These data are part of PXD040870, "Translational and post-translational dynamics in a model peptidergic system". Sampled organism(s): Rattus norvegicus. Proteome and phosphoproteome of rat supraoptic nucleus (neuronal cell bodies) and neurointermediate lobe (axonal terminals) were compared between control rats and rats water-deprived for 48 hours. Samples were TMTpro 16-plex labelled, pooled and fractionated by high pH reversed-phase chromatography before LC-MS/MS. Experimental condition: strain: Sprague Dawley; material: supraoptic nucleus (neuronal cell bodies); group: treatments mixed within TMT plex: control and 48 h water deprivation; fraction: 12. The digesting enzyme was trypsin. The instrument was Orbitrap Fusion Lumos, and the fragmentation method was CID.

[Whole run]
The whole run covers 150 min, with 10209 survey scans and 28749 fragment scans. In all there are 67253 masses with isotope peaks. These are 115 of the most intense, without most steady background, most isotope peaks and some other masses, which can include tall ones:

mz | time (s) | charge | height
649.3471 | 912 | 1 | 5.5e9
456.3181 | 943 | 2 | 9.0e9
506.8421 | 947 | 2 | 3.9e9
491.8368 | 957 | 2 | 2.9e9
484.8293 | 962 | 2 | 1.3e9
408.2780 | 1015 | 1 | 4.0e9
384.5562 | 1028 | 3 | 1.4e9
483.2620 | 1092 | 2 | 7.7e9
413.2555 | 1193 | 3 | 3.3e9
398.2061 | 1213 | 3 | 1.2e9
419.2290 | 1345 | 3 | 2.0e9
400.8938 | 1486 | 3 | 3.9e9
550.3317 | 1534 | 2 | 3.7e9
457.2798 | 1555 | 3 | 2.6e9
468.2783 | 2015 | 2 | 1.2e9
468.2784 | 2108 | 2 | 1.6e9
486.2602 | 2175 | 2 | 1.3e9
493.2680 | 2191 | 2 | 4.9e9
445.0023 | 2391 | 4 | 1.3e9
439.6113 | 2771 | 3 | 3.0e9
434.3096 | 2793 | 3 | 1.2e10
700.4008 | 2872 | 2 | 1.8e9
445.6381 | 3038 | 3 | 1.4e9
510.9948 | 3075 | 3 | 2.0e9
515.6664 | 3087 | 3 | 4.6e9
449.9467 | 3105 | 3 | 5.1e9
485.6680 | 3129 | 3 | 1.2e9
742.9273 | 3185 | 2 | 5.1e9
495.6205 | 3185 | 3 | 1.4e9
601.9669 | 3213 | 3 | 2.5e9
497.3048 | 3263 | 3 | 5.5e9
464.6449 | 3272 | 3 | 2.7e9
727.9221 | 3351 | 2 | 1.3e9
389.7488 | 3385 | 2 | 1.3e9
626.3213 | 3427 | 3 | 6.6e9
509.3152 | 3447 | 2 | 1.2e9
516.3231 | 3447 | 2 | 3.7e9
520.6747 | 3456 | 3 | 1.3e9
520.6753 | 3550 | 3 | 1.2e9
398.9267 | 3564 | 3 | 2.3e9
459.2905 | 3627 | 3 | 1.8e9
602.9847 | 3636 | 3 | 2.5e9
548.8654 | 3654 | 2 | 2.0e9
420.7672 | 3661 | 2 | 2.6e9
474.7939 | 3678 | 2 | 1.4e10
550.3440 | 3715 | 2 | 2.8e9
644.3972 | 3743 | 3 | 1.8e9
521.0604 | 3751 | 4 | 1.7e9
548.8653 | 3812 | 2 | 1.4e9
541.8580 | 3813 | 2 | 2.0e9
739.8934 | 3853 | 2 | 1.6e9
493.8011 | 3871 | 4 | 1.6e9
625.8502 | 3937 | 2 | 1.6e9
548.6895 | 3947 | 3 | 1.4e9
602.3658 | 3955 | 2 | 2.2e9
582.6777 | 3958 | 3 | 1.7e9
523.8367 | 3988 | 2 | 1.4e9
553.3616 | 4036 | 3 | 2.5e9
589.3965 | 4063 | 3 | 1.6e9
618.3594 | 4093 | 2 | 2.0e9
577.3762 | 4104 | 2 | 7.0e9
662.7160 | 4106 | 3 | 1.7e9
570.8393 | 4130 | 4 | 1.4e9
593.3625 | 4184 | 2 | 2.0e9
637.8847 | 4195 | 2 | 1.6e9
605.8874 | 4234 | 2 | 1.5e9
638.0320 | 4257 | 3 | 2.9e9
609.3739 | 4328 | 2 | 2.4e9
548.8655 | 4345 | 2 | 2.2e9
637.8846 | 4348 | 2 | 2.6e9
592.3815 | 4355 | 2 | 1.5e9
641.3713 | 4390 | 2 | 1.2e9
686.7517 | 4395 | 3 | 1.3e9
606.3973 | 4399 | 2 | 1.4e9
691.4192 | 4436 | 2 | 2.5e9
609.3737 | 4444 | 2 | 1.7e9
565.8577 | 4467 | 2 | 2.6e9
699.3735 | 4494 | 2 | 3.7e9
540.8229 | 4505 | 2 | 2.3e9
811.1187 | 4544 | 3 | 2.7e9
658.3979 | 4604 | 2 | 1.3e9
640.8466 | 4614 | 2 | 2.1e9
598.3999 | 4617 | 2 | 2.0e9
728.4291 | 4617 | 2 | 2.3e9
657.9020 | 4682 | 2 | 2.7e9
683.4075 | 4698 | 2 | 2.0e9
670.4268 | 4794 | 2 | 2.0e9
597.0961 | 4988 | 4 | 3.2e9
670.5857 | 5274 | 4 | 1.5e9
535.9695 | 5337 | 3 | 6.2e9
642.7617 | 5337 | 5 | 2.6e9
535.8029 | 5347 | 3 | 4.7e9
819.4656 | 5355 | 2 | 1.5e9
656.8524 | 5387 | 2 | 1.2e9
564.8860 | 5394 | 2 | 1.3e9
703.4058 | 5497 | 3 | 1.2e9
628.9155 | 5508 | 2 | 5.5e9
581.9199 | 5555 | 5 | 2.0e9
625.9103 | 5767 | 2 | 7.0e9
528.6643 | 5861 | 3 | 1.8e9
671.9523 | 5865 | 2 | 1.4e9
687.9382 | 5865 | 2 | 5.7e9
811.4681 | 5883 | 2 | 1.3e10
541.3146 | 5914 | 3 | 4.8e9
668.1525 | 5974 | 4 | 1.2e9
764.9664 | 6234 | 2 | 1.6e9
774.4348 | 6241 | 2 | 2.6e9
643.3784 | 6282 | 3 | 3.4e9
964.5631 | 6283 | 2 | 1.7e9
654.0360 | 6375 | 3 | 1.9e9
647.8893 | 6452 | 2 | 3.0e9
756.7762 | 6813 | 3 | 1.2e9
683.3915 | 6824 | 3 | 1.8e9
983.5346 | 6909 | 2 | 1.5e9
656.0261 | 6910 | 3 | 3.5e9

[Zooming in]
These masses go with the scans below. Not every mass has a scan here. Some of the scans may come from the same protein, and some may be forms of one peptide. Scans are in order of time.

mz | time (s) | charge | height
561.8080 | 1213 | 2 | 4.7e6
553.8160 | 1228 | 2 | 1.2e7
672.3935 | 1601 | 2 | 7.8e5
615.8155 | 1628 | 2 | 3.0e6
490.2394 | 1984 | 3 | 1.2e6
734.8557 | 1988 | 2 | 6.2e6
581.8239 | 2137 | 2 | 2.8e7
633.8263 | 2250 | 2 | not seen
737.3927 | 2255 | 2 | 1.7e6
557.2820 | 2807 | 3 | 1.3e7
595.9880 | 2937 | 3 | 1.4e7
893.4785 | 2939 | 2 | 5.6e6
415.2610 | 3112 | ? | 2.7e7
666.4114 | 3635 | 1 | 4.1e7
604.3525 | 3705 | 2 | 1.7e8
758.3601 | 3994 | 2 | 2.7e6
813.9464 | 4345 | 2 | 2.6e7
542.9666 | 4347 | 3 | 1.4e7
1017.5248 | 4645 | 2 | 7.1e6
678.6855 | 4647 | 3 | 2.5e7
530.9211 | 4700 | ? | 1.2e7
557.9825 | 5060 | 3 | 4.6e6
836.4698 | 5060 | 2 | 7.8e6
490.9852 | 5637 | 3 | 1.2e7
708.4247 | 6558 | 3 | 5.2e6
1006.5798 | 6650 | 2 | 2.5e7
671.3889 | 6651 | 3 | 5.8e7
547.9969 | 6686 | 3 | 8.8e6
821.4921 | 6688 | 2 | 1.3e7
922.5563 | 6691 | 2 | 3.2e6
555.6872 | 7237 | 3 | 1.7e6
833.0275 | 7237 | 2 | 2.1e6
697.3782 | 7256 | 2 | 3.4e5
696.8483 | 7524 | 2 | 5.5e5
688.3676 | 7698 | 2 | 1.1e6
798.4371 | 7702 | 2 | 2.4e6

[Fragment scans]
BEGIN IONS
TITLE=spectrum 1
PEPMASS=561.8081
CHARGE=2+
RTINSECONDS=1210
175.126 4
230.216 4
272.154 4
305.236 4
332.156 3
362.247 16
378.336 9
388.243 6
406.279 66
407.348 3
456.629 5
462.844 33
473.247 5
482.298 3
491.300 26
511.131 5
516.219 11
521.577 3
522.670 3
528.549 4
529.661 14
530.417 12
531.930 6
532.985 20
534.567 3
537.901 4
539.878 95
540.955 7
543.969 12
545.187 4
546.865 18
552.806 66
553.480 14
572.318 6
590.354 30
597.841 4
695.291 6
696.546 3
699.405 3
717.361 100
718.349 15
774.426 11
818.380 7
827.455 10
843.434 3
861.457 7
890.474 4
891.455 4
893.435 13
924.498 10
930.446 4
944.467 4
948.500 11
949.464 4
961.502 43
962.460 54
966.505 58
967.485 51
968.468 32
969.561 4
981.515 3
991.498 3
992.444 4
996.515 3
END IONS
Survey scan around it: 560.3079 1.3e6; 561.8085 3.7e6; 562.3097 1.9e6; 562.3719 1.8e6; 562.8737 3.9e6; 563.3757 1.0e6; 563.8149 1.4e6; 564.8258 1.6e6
Interpretation: [+304.2071]-TPEAASSR
Probability: 0.99
Assigned peaks:
  332.156 y3-NH3
  473.247 y5-H2O
  552.806 p-H2O^2+
  717.361 y7
  774.426 b5
  843.434 b6-H2O
  861.457 b6
  948.500 b7

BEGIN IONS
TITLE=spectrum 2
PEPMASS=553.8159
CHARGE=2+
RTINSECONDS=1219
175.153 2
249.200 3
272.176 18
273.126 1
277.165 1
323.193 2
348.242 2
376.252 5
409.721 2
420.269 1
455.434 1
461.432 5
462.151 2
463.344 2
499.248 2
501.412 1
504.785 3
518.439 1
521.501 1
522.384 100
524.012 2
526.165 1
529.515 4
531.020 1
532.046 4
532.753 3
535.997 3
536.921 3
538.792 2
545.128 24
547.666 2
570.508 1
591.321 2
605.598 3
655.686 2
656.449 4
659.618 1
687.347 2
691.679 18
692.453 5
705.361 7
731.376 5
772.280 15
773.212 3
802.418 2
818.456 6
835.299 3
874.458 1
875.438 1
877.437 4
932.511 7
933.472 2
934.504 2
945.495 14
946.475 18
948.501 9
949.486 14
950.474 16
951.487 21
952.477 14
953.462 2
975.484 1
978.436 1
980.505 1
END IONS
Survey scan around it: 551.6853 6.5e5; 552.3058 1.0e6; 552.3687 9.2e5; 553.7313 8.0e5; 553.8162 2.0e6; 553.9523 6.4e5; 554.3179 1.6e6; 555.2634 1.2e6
Interpretation: [+304.2071]-ASQNINR
Probability: 0.70
Alternative assignments: [+304.2071]-AEEARAR [0.20]
Assigned peaks, assuming the first:
  348.242 a1
  376.252 b1
  499.248 y4-NH3
  591.321 b3
  687.347 b4-H2O
  705.361 b4
  731.376 y6
  818.456 b5
  932.511 b6

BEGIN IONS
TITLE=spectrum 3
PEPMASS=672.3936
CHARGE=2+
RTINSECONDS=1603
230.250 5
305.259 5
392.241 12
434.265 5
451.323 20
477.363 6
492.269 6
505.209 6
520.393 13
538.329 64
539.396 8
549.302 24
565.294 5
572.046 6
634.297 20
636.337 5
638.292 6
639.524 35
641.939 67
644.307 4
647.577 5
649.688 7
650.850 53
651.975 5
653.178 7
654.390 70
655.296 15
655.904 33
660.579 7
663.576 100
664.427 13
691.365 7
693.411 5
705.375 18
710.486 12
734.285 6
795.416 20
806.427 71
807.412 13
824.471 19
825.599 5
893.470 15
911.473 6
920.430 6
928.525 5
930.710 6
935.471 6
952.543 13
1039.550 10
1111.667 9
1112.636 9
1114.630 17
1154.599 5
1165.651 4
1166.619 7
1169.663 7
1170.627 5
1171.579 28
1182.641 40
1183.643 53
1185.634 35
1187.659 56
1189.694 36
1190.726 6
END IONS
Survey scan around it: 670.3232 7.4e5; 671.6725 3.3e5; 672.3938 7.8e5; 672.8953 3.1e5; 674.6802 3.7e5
Interpretation: [+304.2071]-SQNATSK[+304.2071]
Probability: 0.85
Alternative assignments: something else [0.15]
Assigned peaks:
  392.241 b1
  451.323 y1
  538.329 y2
  693.411 y4-NH3
  705.375 b4
  806.427 b5
  824.471 y5
  893.470 b6
  935.471 y6-NH3
  952.543 y6

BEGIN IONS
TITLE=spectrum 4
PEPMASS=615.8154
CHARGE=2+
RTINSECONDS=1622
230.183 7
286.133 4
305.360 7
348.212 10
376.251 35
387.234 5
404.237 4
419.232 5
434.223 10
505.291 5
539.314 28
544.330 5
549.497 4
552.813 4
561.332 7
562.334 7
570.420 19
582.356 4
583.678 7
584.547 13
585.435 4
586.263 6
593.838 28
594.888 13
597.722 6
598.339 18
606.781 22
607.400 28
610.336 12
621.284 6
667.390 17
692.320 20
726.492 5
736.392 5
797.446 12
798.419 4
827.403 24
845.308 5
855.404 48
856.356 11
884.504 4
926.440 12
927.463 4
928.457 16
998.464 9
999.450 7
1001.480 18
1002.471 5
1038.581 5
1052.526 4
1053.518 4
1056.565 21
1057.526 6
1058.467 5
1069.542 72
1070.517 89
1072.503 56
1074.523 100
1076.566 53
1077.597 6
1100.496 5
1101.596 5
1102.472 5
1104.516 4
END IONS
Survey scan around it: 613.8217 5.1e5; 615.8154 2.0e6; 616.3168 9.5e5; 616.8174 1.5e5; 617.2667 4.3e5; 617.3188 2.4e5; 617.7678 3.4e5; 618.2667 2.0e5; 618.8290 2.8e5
Interpretation: [+304.2071]-AYAGC[+57.0215]TQR
Probability: 0.99
Assigned peaks:
  376.251 b1
  404.237 y3
  539.314 b2
  582.356 a3
  610.336 b3
  621.284 y5
  667.390 b4
  692.320 y6
  827.403 b5
  855.404 y7
  928.457 b6

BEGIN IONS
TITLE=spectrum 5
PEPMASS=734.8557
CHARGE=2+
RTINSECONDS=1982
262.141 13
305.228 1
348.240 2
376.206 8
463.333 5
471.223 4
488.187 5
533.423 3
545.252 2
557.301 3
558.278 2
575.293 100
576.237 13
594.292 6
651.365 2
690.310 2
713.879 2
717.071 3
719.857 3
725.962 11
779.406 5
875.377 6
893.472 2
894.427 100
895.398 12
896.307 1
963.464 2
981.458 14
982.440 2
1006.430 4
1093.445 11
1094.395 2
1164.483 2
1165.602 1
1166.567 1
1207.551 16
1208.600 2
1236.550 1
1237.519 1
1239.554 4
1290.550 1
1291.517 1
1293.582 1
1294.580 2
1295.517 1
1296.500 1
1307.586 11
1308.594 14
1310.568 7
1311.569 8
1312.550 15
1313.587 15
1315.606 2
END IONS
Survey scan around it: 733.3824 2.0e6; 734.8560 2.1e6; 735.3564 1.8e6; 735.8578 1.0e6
Interpretation: [+304.2071]-ASMGQDSPESR
Probability: 0.99
Assigned peaks:
  262.141 y2
  471.223 y4-NH3
  575.293 y5
  651.365 b4
  690.310 y6
  779.406 b5
  875.377 y8
  894.427 b6
  963.464 b7-H2O
  981.458 b7
  1006.430 y9
  1093.445 y10
  1207.551 b9
  1294.580 b10

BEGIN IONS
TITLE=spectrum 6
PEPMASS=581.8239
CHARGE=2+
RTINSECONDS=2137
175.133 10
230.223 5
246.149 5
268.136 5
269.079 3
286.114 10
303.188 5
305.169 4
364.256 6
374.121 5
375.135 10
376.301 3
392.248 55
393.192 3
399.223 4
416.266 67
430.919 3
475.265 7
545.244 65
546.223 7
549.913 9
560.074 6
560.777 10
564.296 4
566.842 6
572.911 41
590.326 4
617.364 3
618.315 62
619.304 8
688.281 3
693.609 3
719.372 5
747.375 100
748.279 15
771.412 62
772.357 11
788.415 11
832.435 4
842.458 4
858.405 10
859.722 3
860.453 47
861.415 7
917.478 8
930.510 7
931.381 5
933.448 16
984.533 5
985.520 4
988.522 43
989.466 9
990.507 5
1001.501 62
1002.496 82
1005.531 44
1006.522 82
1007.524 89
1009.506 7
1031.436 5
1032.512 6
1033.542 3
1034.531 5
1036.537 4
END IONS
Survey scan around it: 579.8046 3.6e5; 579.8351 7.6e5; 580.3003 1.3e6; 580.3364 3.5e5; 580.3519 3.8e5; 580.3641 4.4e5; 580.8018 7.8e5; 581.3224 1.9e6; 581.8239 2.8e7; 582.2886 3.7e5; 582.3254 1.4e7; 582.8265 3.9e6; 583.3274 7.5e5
Interpretation: [+304.2071]-SPEEIQR
Probability: 0.95
Assigned peaks:
  303.188 y2
  364.256 a1
  392.248 b1
  399.223 y3-NH3
  416.266 y3
  590.326 a3
  747.375 b4
  771.412 y6
  842.458 b5-H2O
  860.453 b5
  988.522 b6

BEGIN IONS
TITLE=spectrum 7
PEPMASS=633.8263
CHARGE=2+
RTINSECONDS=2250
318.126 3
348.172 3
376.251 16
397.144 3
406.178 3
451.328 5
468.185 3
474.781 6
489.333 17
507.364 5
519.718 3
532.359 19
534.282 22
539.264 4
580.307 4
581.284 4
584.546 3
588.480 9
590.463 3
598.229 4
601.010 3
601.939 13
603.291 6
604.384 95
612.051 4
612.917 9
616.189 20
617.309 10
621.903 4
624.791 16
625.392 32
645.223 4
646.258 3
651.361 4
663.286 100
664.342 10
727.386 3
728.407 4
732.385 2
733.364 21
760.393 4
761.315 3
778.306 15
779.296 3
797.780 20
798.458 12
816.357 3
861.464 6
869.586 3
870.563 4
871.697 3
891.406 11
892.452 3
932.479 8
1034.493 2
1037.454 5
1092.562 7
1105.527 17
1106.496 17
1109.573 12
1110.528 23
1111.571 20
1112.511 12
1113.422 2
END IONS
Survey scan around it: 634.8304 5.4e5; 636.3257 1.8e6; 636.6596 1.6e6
Interpretation: [+304.2071]-ALN[+0.9840]EQAC[+57.0215]R
Probability: 0.98
Assigned peaks:
  318.126 y2-NH3
  376.251 b1
  406.178 y3
  489.333 b2
  604.384 b3
  646.258 y5-NH3
  663.286 y5
  761.315 y6-NH3
  778.306 y6
  779.296 y6 isotope
  861.464 b5
  891.406 y7
  932.479 b6
  1092.562 b7

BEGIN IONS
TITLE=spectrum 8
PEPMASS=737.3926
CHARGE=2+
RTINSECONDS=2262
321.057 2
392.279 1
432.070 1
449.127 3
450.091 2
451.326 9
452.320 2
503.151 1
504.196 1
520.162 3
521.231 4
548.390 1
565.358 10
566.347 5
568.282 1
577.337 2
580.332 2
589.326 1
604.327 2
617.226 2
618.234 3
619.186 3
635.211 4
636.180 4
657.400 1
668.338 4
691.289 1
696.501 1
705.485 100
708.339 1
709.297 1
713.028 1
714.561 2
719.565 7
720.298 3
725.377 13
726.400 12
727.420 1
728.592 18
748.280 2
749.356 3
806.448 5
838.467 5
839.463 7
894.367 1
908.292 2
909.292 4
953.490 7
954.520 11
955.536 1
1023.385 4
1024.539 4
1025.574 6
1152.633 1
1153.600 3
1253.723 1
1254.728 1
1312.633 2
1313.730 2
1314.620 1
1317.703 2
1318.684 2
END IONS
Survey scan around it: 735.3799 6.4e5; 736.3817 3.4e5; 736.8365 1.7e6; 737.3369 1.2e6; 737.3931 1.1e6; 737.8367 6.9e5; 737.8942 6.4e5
Interpretation: [+304.2071]-SEM[+15.9949]PEEK[+304.2071]
Probability: 0.90
Assigned peaks:
  451.326 y1
  604.327 b3-CH4SO
  668.338 b3
  806.448 y4
  953.490 y5

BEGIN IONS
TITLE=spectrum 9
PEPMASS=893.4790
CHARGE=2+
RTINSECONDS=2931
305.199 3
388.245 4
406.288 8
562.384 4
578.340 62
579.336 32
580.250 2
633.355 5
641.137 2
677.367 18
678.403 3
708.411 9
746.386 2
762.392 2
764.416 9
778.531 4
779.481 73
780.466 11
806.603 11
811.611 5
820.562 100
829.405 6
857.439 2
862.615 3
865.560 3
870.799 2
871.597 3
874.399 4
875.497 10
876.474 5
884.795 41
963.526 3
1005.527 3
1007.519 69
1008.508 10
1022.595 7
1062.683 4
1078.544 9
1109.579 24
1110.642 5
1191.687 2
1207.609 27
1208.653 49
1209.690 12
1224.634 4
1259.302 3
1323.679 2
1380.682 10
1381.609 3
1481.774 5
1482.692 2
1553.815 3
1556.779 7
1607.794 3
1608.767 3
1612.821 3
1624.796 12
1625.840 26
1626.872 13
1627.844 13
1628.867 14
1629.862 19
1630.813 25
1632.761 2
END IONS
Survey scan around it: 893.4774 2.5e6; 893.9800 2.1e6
Interpretation: [+304.2071]-TGDVSQDAEK[+304.2071]Q
Probability: 0.99
Assigned peaks:
  677.367 b4
  708.411 y3
  746.386 b5-H2O
  764.416 b5
  779.481 y4
  876.474 y5-H2O
  1005.527 y6-NH3
  1007.519 b7
  1008.508 b7 isotope
  1078.544 b8
  1109.579 y7
  1207.609 b9
  1208.653 y8
  1323.679 y9
  1380.682 y10

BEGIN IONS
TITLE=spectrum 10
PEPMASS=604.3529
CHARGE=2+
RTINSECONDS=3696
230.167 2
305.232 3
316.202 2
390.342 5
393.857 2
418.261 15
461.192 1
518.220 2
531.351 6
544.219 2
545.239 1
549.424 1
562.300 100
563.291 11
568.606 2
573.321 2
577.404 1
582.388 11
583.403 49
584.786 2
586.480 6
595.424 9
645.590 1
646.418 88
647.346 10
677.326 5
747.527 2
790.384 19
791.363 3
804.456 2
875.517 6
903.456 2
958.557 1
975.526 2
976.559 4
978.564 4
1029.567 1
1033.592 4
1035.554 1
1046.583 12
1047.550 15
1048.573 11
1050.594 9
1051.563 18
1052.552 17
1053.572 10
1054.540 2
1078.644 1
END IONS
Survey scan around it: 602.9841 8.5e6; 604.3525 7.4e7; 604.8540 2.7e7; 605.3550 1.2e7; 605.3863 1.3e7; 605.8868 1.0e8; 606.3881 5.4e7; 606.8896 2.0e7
Interpretation: [+304.2071]-ILDTGATGR
Probability: 0.99
Assigned peaks:
  562.300 y6
  646.418 b3
  677.326 y7
  790.384 y8
  804.456 b5
  875.517 b6
  958.557 b7-H2O
  976.559 b7
  1033.592 b8

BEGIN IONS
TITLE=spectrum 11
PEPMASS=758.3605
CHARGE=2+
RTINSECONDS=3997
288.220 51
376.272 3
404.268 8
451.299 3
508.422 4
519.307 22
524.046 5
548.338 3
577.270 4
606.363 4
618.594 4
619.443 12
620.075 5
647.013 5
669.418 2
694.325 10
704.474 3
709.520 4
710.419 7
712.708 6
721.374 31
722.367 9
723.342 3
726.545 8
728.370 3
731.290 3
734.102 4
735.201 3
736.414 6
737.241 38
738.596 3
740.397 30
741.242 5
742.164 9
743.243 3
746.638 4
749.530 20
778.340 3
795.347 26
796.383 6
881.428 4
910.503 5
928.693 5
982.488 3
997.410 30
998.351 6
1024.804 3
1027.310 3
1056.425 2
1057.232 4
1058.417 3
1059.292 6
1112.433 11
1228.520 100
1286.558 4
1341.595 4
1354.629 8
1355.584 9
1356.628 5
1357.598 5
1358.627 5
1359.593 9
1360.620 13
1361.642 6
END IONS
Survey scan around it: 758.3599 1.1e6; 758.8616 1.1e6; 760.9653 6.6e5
Interpretation: [+304.2071]-VDSDC[+57.0215]TMDIR
Probability: 0.99
Assigned peaks:
  519.307 b2
  721.374 b4
  722.367 b4 isotope
  778.340 y6-NH3
  795.347 y6
  997.410 y8
  1112.433 y9
  1228.520 b8
  1341.595 b9

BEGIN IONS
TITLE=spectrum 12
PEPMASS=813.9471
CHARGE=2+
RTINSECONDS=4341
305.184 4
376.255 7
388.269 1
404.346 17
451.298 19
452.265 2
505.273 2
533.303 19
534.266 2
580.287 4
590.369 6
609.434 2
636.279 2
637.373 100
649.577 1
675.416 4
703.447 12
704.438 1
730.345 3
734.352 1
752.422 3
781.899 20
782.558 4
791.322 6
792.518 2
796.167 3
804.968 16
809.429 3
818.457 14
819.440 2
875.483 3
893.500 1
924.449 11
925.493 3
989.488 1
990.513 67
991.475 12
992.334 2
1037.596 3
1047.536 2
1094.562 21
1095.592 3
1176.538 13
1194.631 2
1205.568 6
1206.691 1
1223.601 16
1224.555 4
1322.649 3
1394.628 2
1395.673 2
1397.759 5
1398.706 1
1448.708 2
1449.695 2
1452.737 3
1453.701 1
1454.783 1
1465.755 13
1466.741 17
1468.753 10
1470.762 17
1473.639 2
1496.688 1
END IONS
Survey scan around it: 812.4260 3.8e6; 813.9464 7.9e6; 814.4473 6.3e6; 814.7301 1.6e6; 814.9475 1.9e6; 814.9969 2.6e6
Interpretation: [+304.2071]-VEGLDGDGEK[+304.2071]
Probability: 0.99
Assigned peaks:
  590.369 b3
  637.373 y3
  703.447 b4
  752.422 y4
  804.968 p-H2O^2+
  809.429 y5
  818.457 b5
  875.483 b6
  924.449 y6
  990.513 b7
  1047.536 b8
  1094.562 y8
  1176.538 b9
  1205.568 y9-H2O
  1223.601 y9

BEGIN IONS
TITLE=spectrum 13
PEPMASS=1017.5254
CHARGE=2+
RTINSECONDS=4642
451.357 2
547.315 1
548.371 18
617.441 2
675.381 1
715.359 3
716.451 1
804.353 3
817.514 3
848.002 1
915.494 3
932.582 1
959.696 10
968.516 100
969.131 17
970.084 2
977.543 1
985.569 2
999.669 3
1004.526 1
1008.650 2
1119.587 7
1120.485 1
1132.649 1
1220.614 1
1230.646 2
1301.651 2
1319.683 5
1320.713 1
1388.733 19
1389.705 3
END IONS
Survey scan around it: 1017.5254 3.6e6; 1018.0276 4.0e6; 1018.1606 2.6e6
Interpretation: [+304.2071]-GNAQESLDTVS[+79.9663]PK[+304.2071]
Probability: 0.99
Assigned peaks:
  547.315 b3
  548.371 y2
  675.381 b4
  715.359 y3
  716.451 y4-H3PO4
  817.514 y5-H3PO4
  915.494 y5
  968.516 p-H3PO4^2+
  1004.526 b7
  1119.587 b8
  1132.649 y8-H3PO4
  1220.614 b9
  1230.646 y8
  1301.651 b10-H2O
  1319.683 b10
  1388.733 b11-H3PO4
  1389.705 y10-H3PO4

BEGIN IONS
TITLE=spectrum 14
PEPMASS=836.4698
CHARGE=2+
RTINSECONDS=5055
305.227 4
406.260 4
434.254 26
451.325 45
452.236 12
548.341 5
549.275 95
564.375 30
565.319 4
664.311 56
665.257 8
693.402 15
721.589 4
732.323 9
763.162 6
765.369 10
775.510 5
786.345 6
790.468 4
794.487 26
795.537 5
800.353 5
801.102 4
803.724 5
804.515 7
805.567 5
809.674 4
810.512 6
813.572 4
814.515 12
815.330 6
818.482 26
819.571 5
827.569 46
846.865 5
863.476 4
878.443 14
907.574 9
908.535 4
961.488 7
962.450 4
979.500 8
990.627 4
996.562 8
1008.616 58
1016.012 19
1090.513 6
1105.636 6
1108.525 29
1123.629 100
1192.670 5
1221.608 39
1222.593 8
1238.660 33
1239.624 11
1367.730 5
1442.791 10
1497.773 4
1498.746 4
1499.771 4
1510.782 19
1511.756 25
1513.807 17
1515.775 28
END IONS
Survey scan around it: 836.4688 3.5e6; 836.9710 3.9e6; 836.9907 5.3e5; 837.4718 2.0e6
Interpretation: [+304.2071]-EN[+0.9840]DTLTEIK[+304.2071]
Probability: 0.99
Assigned peaks:
  406.260 a1
  434.254 b1
  451.325 y1
  549.275 b2
  664.311 b3
  765.369 b4
  794.487 y4
  878.443 b5
  907.574 y5
  961.488 b6-H2O
  962.450 b6-NH3
  979.500 b6
  990.627 y6-H2O
  1008.616 y6
  1090.513 b7-H2O
  1105.636 y7-H2O
  1108.525 b7
  1123.629 y7
  1221.608 b8
  1222.593 b8 isotope
  1238.660 y8

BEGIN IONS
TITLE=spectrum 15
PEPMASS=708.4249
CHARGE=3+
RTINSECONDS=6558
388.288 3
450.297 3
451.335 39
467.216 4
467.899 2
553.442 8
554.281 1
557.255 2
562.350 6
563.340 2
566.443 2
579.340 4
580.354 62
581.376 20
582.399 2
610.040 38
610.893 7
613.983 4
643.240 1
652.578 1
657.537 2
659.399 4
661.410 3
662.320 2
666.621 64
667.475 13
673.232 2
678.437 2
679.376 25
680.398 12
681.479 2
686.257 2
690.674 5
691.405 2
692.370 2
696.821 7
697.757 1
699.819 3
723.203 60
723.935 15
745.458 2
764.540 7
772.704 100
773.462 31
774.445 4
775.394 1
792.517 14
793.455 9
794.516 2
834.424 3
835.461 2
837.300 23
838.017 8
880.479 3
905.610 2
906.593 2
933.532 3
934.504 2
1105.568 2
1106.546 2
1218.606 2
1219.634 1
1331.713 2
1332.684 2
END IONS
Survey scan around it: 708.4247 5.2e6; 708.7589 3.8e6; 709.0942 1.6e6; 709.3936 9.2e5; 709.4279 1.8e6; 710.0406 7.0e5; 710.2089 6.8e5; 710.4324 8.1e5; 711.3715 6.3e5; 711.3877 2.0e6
Interpretation: [+304.2071]-SSNIQVGDLILVEK[+304.2071]
Probability: 0.90
Assigned peaks:
  451.335 y1
  562.350 y2-H2O
  563.340 y2-NH3
  580.354 y2
  661.410 y3-H2O
  792.517 y4
  905.610 y5
  933.532 b6
  1105.568 b8
  1331.713 b10

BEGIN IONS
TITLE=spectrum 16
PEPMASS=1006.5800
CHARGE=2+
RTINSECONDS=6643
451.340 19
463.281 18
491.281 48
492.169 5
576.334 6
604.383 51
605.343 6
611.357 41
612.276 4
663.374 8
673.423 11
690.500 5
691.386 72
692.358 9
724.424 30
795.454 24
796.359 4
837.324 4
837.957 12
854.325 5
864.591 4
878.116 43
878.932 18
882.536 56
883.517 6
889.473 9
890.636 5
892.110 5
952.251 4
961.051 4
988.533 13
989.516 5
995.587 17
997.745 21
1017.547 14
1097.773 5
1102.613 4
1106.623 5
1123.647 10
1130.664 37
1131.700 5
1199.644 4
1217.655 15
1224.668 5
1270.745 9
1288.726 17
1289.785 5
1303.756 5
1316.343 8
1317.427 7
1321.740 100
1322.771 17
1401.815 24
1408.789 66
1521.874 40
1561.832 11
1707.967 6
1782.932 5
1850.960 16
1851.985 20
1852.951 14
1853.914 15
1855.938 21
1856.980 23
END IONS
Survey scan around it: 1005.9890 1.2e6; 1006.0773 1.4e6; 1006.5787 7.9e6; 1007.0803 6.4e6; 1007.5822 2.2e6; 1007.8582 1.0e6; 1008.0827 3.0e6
Interpretation: [+304.2071]-WLSPTQLSALC[+57.0215]K[+304.2071]
Probability: 0.99
Assigned peaks:
  463.281 a1
  491.281 b1
  604.383 b2
  611.357 y2
  673.423 b3-H2O
  691.386 b3
  724.424 y3
  795.454 y4
  882.536 y5
  995.587 y6
  1017.547 b6
  1106.623 y7-NH3
  1123.647 y7
  1130.664 b7
  1199.644 b8-H2O
  1217.655 b8
  1224.668 y8
  1270.745 b9-H2O
  1288.726 b9
  1303.756 y9-H2O
  1321.740 y9
  1401.815 b10
  1408.789 y10
  1521.874 y11
  1561.832 b11

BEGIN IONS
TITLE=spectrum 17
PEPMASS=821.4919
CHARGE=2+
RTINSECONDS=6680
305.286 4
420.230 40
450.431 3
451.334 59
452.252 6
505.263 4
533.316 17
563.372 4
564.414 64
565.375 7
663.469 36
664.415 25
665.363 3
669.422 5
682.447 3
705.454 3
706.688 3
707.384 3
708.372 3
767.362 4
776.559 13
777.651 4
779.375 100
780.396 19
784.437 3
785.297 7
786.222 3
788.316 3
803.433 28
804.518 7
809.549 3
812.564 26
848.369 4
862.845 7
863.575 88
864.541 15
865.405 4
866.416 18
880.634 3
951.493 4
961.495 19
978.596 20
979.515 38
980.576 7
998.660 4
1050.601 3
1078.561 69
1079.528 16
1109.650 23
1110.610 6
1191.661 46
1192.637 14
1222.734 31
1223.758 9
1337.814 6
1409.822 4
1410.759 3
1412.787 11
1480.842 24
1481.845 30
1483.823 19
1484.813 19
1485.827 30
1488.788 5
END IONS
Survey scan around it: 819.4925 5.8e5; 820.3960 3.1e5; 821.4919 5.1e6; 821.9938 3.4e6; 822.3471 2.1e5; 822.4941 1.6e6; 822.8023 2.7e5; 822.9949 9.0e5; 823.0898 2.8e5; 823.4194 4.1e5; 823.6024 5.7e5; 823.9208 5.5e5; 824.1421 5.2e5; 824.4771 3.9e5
Interpretation: [+304.2071]-DIMDSLVLK[+304.2071]
Probability: 0.99
Assigned peaks:
  420.230 b1
  451.334 y1
  533.316 b2
  564.414 y2
  663.469 y3
  776.559 y4
  779.375 b4
  863.575 y5
  866.416 b5
  961.495 b6-H2O
  978.596 y6
  979.515 b6
  1078.561 b7
  1109.650 y7
  1191.661 b8
  1222.734 y8

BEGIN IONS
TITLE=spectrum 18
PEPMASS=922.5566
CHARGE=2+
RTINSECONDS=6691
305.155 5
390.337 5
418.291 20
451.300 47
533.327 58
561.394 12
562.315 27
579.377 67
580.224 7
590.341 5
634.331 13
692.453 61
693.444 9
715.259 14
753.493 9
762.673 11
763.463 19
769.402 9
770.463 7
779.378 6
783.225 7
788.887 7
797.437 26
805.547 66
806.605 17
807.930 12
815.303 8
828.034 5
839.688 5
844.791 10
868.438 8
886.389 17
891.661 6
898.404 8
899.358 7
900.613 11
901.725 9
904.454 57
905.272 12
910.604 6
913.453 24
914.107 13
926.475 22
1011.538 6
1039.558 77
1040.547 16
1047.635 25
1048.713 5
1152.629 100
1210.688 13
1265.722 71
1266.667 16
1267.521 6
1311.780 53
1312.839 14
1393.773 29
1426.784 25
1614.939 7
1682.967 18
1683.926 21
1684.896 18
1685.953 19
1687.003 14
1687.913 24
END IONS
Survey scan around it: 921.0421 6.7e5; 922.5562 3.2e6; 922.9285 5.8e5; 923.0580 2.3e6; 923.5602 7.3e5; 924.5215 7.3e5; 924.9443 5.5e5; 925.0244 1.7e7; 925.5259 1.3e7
Interpretation: [+304.2071]-LDTYEILIQK[+304.2071]
Probability: 0.99
Assigned peaks:
  418.291 b1
  451.300 y5-NH3^2+
  533.327 b2
  579.377 y2
  692.453 y3
  797.437 b4
  805.547 y4
  926.475 b5
  1039.558 b6
  1040.547 b6 isotope
  1047.635 y6
  1152.629 b7
  1210.688 y7
  1265.722 b8
  1311.780 y8
  1393.773 b9
  1426.784 y9

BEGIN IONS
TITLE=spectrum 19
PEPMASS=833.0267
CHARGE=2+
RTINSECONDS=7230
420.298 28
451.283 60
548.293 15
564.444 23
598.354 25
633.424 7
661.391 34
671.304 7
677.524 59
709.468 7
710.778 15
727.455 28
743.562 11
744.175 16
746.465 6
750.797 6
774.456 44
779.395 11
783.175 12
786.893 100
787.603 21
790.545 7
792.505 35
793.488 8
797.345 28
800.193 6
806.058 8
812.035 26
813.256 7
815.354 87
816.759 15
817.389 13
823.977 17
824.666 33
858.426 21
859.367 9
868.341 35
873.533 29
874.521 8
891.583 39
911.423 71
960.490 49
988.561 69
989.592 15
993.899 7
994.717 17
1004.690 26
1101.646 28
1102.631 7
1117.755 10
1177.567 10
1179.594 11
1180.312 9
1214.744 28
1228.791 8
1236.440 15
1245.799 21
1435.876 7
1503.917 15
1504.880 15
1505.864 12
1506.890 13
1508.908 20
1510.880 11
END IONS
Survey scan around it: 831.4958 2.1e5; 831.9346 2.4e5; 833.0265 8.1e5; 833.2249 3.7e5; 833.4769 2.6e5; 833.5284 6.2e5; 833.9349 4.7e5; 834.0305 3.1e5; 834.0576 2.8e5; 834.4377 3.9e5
Interpretation: [+304.2071]-DQLIVN[+0.9840]LLK[+304.2071]
Probability: 0.99
Assigned peaks:
  548.293 b2
  661.391 b3
  746.465 a4
  774.456 b4
  792.505 y4
  873.533 b5
  891.583 y5
  988.561 b6
  1004.690 y6
  1101.646 b7
  1102.631 b7 isotope
  1117.755 y7
  1214.744 b8
  1228.791 y8-NH3
  1245.799 y8

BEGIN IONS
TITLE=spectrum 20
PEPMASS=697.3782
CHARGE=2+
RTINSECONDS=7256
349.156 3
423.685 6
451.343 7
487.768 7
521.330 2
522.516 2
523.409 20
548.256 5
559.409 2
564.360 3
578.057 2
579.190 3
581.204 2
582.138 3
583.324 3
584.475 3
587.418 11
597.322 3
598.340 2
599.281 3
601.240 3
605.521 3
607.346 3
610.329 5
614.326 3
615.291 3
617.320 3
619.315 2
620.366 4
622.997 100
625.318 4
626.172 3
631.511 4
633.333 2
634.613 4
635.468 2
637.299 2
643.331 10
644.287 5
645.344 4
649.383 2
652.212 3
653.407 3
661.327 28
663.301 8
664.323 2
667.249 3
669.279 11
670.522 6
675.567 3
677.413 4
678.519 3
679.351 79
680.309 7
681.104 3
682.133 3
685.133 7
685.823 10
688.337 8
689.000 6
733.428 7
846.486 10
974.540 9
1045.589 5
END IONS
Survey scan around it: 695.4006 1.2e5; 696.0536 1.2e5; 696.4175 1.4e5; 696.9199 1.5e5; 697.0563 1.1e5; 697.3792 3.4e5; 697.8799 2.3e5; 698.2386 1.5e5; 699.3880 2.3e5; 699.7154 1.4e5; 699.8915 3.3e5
Interpretation: [+304.2071]-WELLQAQAM
Probability: 0.60
Alternative assignments: something else [0.40]
Assigned peaks:
  349.156 y3
  548.256 y5
  644.287 y6-NH3
  661.327 y6
  733.428 b3
  846.486 b4
  974.540 b5
  1045.589 b6

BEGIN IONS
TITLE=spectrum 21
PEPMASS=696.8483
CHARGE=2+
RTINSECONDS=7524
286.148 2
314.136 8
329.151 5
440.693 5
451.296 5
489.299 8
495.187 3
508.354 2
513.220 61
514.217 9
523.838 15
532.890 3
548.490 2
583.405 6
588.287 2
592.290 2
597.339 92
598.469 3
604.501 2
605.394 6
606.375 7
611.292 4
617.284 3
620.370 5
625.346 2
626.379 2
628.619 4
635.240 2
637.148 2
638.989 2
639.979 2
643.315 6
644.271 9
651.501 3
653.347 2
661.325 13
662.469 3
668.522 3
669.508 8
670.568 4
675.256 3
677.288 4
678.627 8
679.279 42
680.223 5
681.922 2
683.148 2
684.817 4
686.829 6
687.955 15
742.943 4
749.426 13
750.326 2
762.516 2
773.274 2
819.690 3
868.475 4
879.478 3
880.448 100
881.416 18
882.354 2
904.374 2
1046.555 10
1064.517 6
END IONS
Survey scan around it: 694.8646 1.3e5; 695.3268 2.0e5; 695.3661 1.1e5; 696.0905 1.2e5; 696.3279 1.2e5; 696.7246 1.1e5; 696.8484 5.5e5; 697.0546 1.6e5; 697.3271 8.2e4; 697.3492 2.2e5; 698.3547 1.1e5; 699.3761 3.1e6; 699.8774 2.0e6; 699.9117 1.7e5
Interpretation: [+304.2071]-AIMEMPSFY
Probability: 0.98
Assigned peaks:
  329.151 y2
  513.220 y4
  514.217 y4 isotope
  620.370 b3
  644.271 y5
  749.426 b4
  880.448 b5
  904.374 y7
  1046.555 b7-H2O
  1064.517 b7

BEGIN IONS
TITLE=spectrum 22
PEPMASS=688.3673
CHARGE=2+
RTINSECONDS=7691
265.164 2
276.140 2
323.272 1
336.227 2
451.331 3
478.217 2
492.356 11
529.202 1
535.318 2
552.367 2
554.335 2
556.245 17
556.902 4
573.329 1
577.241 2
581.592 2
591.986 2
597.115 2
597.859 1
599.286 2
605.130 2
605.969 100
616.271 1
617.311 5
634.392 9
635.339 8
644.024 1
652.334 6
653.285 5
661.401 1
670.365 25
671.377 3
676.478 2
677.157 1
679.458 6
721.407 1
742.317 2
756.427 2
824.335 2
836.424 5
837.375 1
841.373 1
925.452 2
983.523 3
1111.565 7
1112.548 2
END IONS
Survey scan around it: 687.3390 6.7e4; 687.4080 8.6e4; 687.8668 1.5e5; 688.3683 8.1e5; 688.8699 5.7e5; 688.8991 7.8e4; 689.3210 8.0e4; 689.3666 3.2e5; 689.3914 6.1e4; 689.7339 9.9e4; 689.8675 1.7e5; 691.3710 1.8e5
Interpretation: [+304.2071]-MVVSDFQVF
Probability: 0.90
Assigned peaks:
  265.164 y2
  535.318 b2
  634.392 b3
  721.407 b4
  742.317 y6
  836.424 b5
  841.373 y7
  983.523 b6
  1111.565 b7

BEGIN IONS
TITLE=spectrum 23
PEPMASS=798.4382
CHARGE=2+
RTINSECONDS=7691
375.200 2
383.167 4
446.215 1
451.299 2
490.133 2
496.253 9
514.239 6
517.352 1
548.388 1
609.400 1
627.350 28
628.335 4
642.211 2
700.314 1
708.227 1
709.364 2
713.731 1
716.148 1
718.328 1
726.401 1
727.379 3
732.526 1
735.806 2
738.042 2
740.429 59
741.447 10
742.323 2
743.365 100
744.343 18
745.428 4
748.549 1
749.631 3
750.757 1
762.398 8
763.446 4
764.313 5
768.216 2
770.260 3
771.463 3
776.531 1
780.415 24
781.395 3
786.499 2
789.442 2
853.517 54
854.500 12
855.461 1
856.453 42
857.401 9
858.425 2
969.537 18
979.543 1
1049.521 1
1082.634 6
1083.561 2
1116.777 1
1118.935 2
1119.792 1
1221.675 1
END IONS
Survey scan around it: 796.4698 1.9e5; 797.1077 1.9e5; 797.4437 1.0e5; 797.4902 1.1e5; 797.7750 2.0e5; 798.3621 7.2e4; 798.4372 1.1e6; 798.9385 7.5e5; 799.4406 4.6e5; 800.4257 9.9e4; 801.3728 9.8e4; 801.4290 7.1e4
Interpretation: [+42.0106]-AEASLLLLPEAAAER
Probability: 0.90
Assigned peaks:
  375.200 y3
  383.167 b4-H2O
  496.253 b5-H2O
  514.239 b5
  627.350 b6
  740.429 b7
  743.365 y7
  789.442 p-H2O^2+
  853.517 b8
  856.453 y8
  969.537 y9
  1082.634 y10
  1221.675 b12

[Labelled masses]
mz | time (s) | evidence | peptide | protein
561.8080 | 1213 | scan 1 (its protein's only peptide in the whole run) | [+304.2071]-TPEAASSR | Rere (rests on one peptide)
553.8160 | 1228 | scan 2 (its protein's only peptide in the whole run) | [+304.2071]-ASQNINR (uncertain) | Ig-like domain-containing protein (A0ABK0L4E2), if the peptide is right (rests on one peptide)
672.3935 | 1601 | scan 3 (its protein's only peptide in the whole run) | [+304.2071]-SQNATSK[+304.2071] | Maged1 (rests on one peptide)
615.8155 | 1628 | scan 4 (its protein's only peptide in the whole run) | [+304.2071]-AYAGC[+57.0215]TQR | Rgmb (rests on one peptide)
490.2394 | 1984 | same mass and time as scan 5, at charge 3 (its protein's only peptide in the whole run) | [+304.2071]-ASMGQDSPESR | Plxdc2 (rests on one peptide)
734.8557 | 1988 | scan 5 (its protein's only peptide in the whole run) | [+304.2071]-ASMGQDSPESR | Plxdc2 (rests on one peptide)
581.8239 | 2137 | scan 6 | [+304.2071]-SPEEIQR | Mpst (or a close relative)
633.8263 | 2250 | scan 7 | [+304.2071]-ALN[+0.9840]EQAC[+57.0215]R | C2cd2l
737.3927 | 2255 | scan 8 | [+304.2071]-SEM[+15.9949]PEEK[+304.2071] | Atp2b4
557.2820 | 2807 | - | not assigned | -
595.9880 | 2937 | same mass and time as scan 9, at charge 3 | [+304.2071]-TGDVSQDAEK[+304.2071]Q | Afm
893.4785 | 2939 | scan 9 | [+304.2071]-TGDVSQDAEK[+304.2071]Q | Afm
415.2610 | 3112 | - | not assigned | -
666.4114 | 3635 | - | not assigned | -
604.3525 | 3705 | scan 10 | [+304.2071]-ILDTGATGR | Pdia6
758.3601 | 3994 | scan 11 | [+304.2071]-VDSDC[+57.0215]TMDIR | Pfn2
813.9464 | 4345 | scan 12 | [+304.2071]-VEGLDGDGEK[+304.2071] | Lrpap1
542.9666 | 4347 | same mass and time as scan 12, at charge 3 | [+304.2071]-VEGLDGDGEK[+304.2071] | Lrpap1
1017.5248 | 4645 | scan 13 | [+304.2071]-GNAQESLDTVS[+79.9663]PK[+304.2071] | Map2
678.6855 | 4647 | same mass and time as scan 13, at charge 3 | [+304.2071]-GNAQESLDTVS[+79.9663]PK[+304.2071] | Map2
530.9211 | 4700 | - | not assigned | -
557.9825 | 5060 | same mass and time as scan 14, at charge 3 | [+304.2071]-EN[+0.9840]DTLTEIK[+304.2071] | Tmod2
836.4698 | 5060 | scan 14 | [+304.2071]-EN[+0.9840]DTLTEIK[+304.2071] | Tmod2
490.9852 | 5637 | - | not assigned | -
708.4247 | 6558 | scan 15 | [+304.2071]-SSNIQVGDLILVEK[+304.2071] | Atp9a
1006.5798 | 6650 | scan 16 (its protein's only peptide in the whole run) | [+304.2071]-WLSPTQLSALC[+57.0215]K[+304.2071] | Rnf14 (rests on one peptide)
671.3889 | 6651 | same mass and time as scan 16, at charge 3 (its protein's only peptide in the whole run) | [+304.2071]-WLSPTQLSALC[+57.0215]K[+304.2071] | Rnf14 (rests on one peptide)
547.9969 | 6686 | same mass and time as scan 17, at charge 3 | [+304.2071]-DIMDSLVLK[+304.2071] | Lrrc47
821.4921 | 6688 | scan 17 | [+304.2071]-DIMDSLVLK[+304.2071] | Lrrc47
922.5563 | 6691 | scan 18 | [+304.2071]-LDTYEILIQK[+304.2071] | Tfrc
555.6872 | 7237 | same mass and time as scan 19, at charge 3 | [+304.2071]-DQLIVN[+0.9840]LLK[+304.2071] | Ldha
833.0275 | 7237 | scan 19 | [+304.2071]-DQLIVN[+0.9840]LLK[+304.2071] | Ldha
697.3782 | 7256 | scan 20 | [+304.2071]-WELLQAQAM (uncertain) | Syne1, if the peptide is right
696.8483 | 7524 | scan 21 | [+304.2071]-AIMEMPSFY | Adar
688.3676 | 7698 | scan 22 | [+304.2071]-MVVSDFQVF | Mgll
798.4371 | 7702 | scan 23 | [+42.0106]-AEASLLLLPEAAAER | Cog3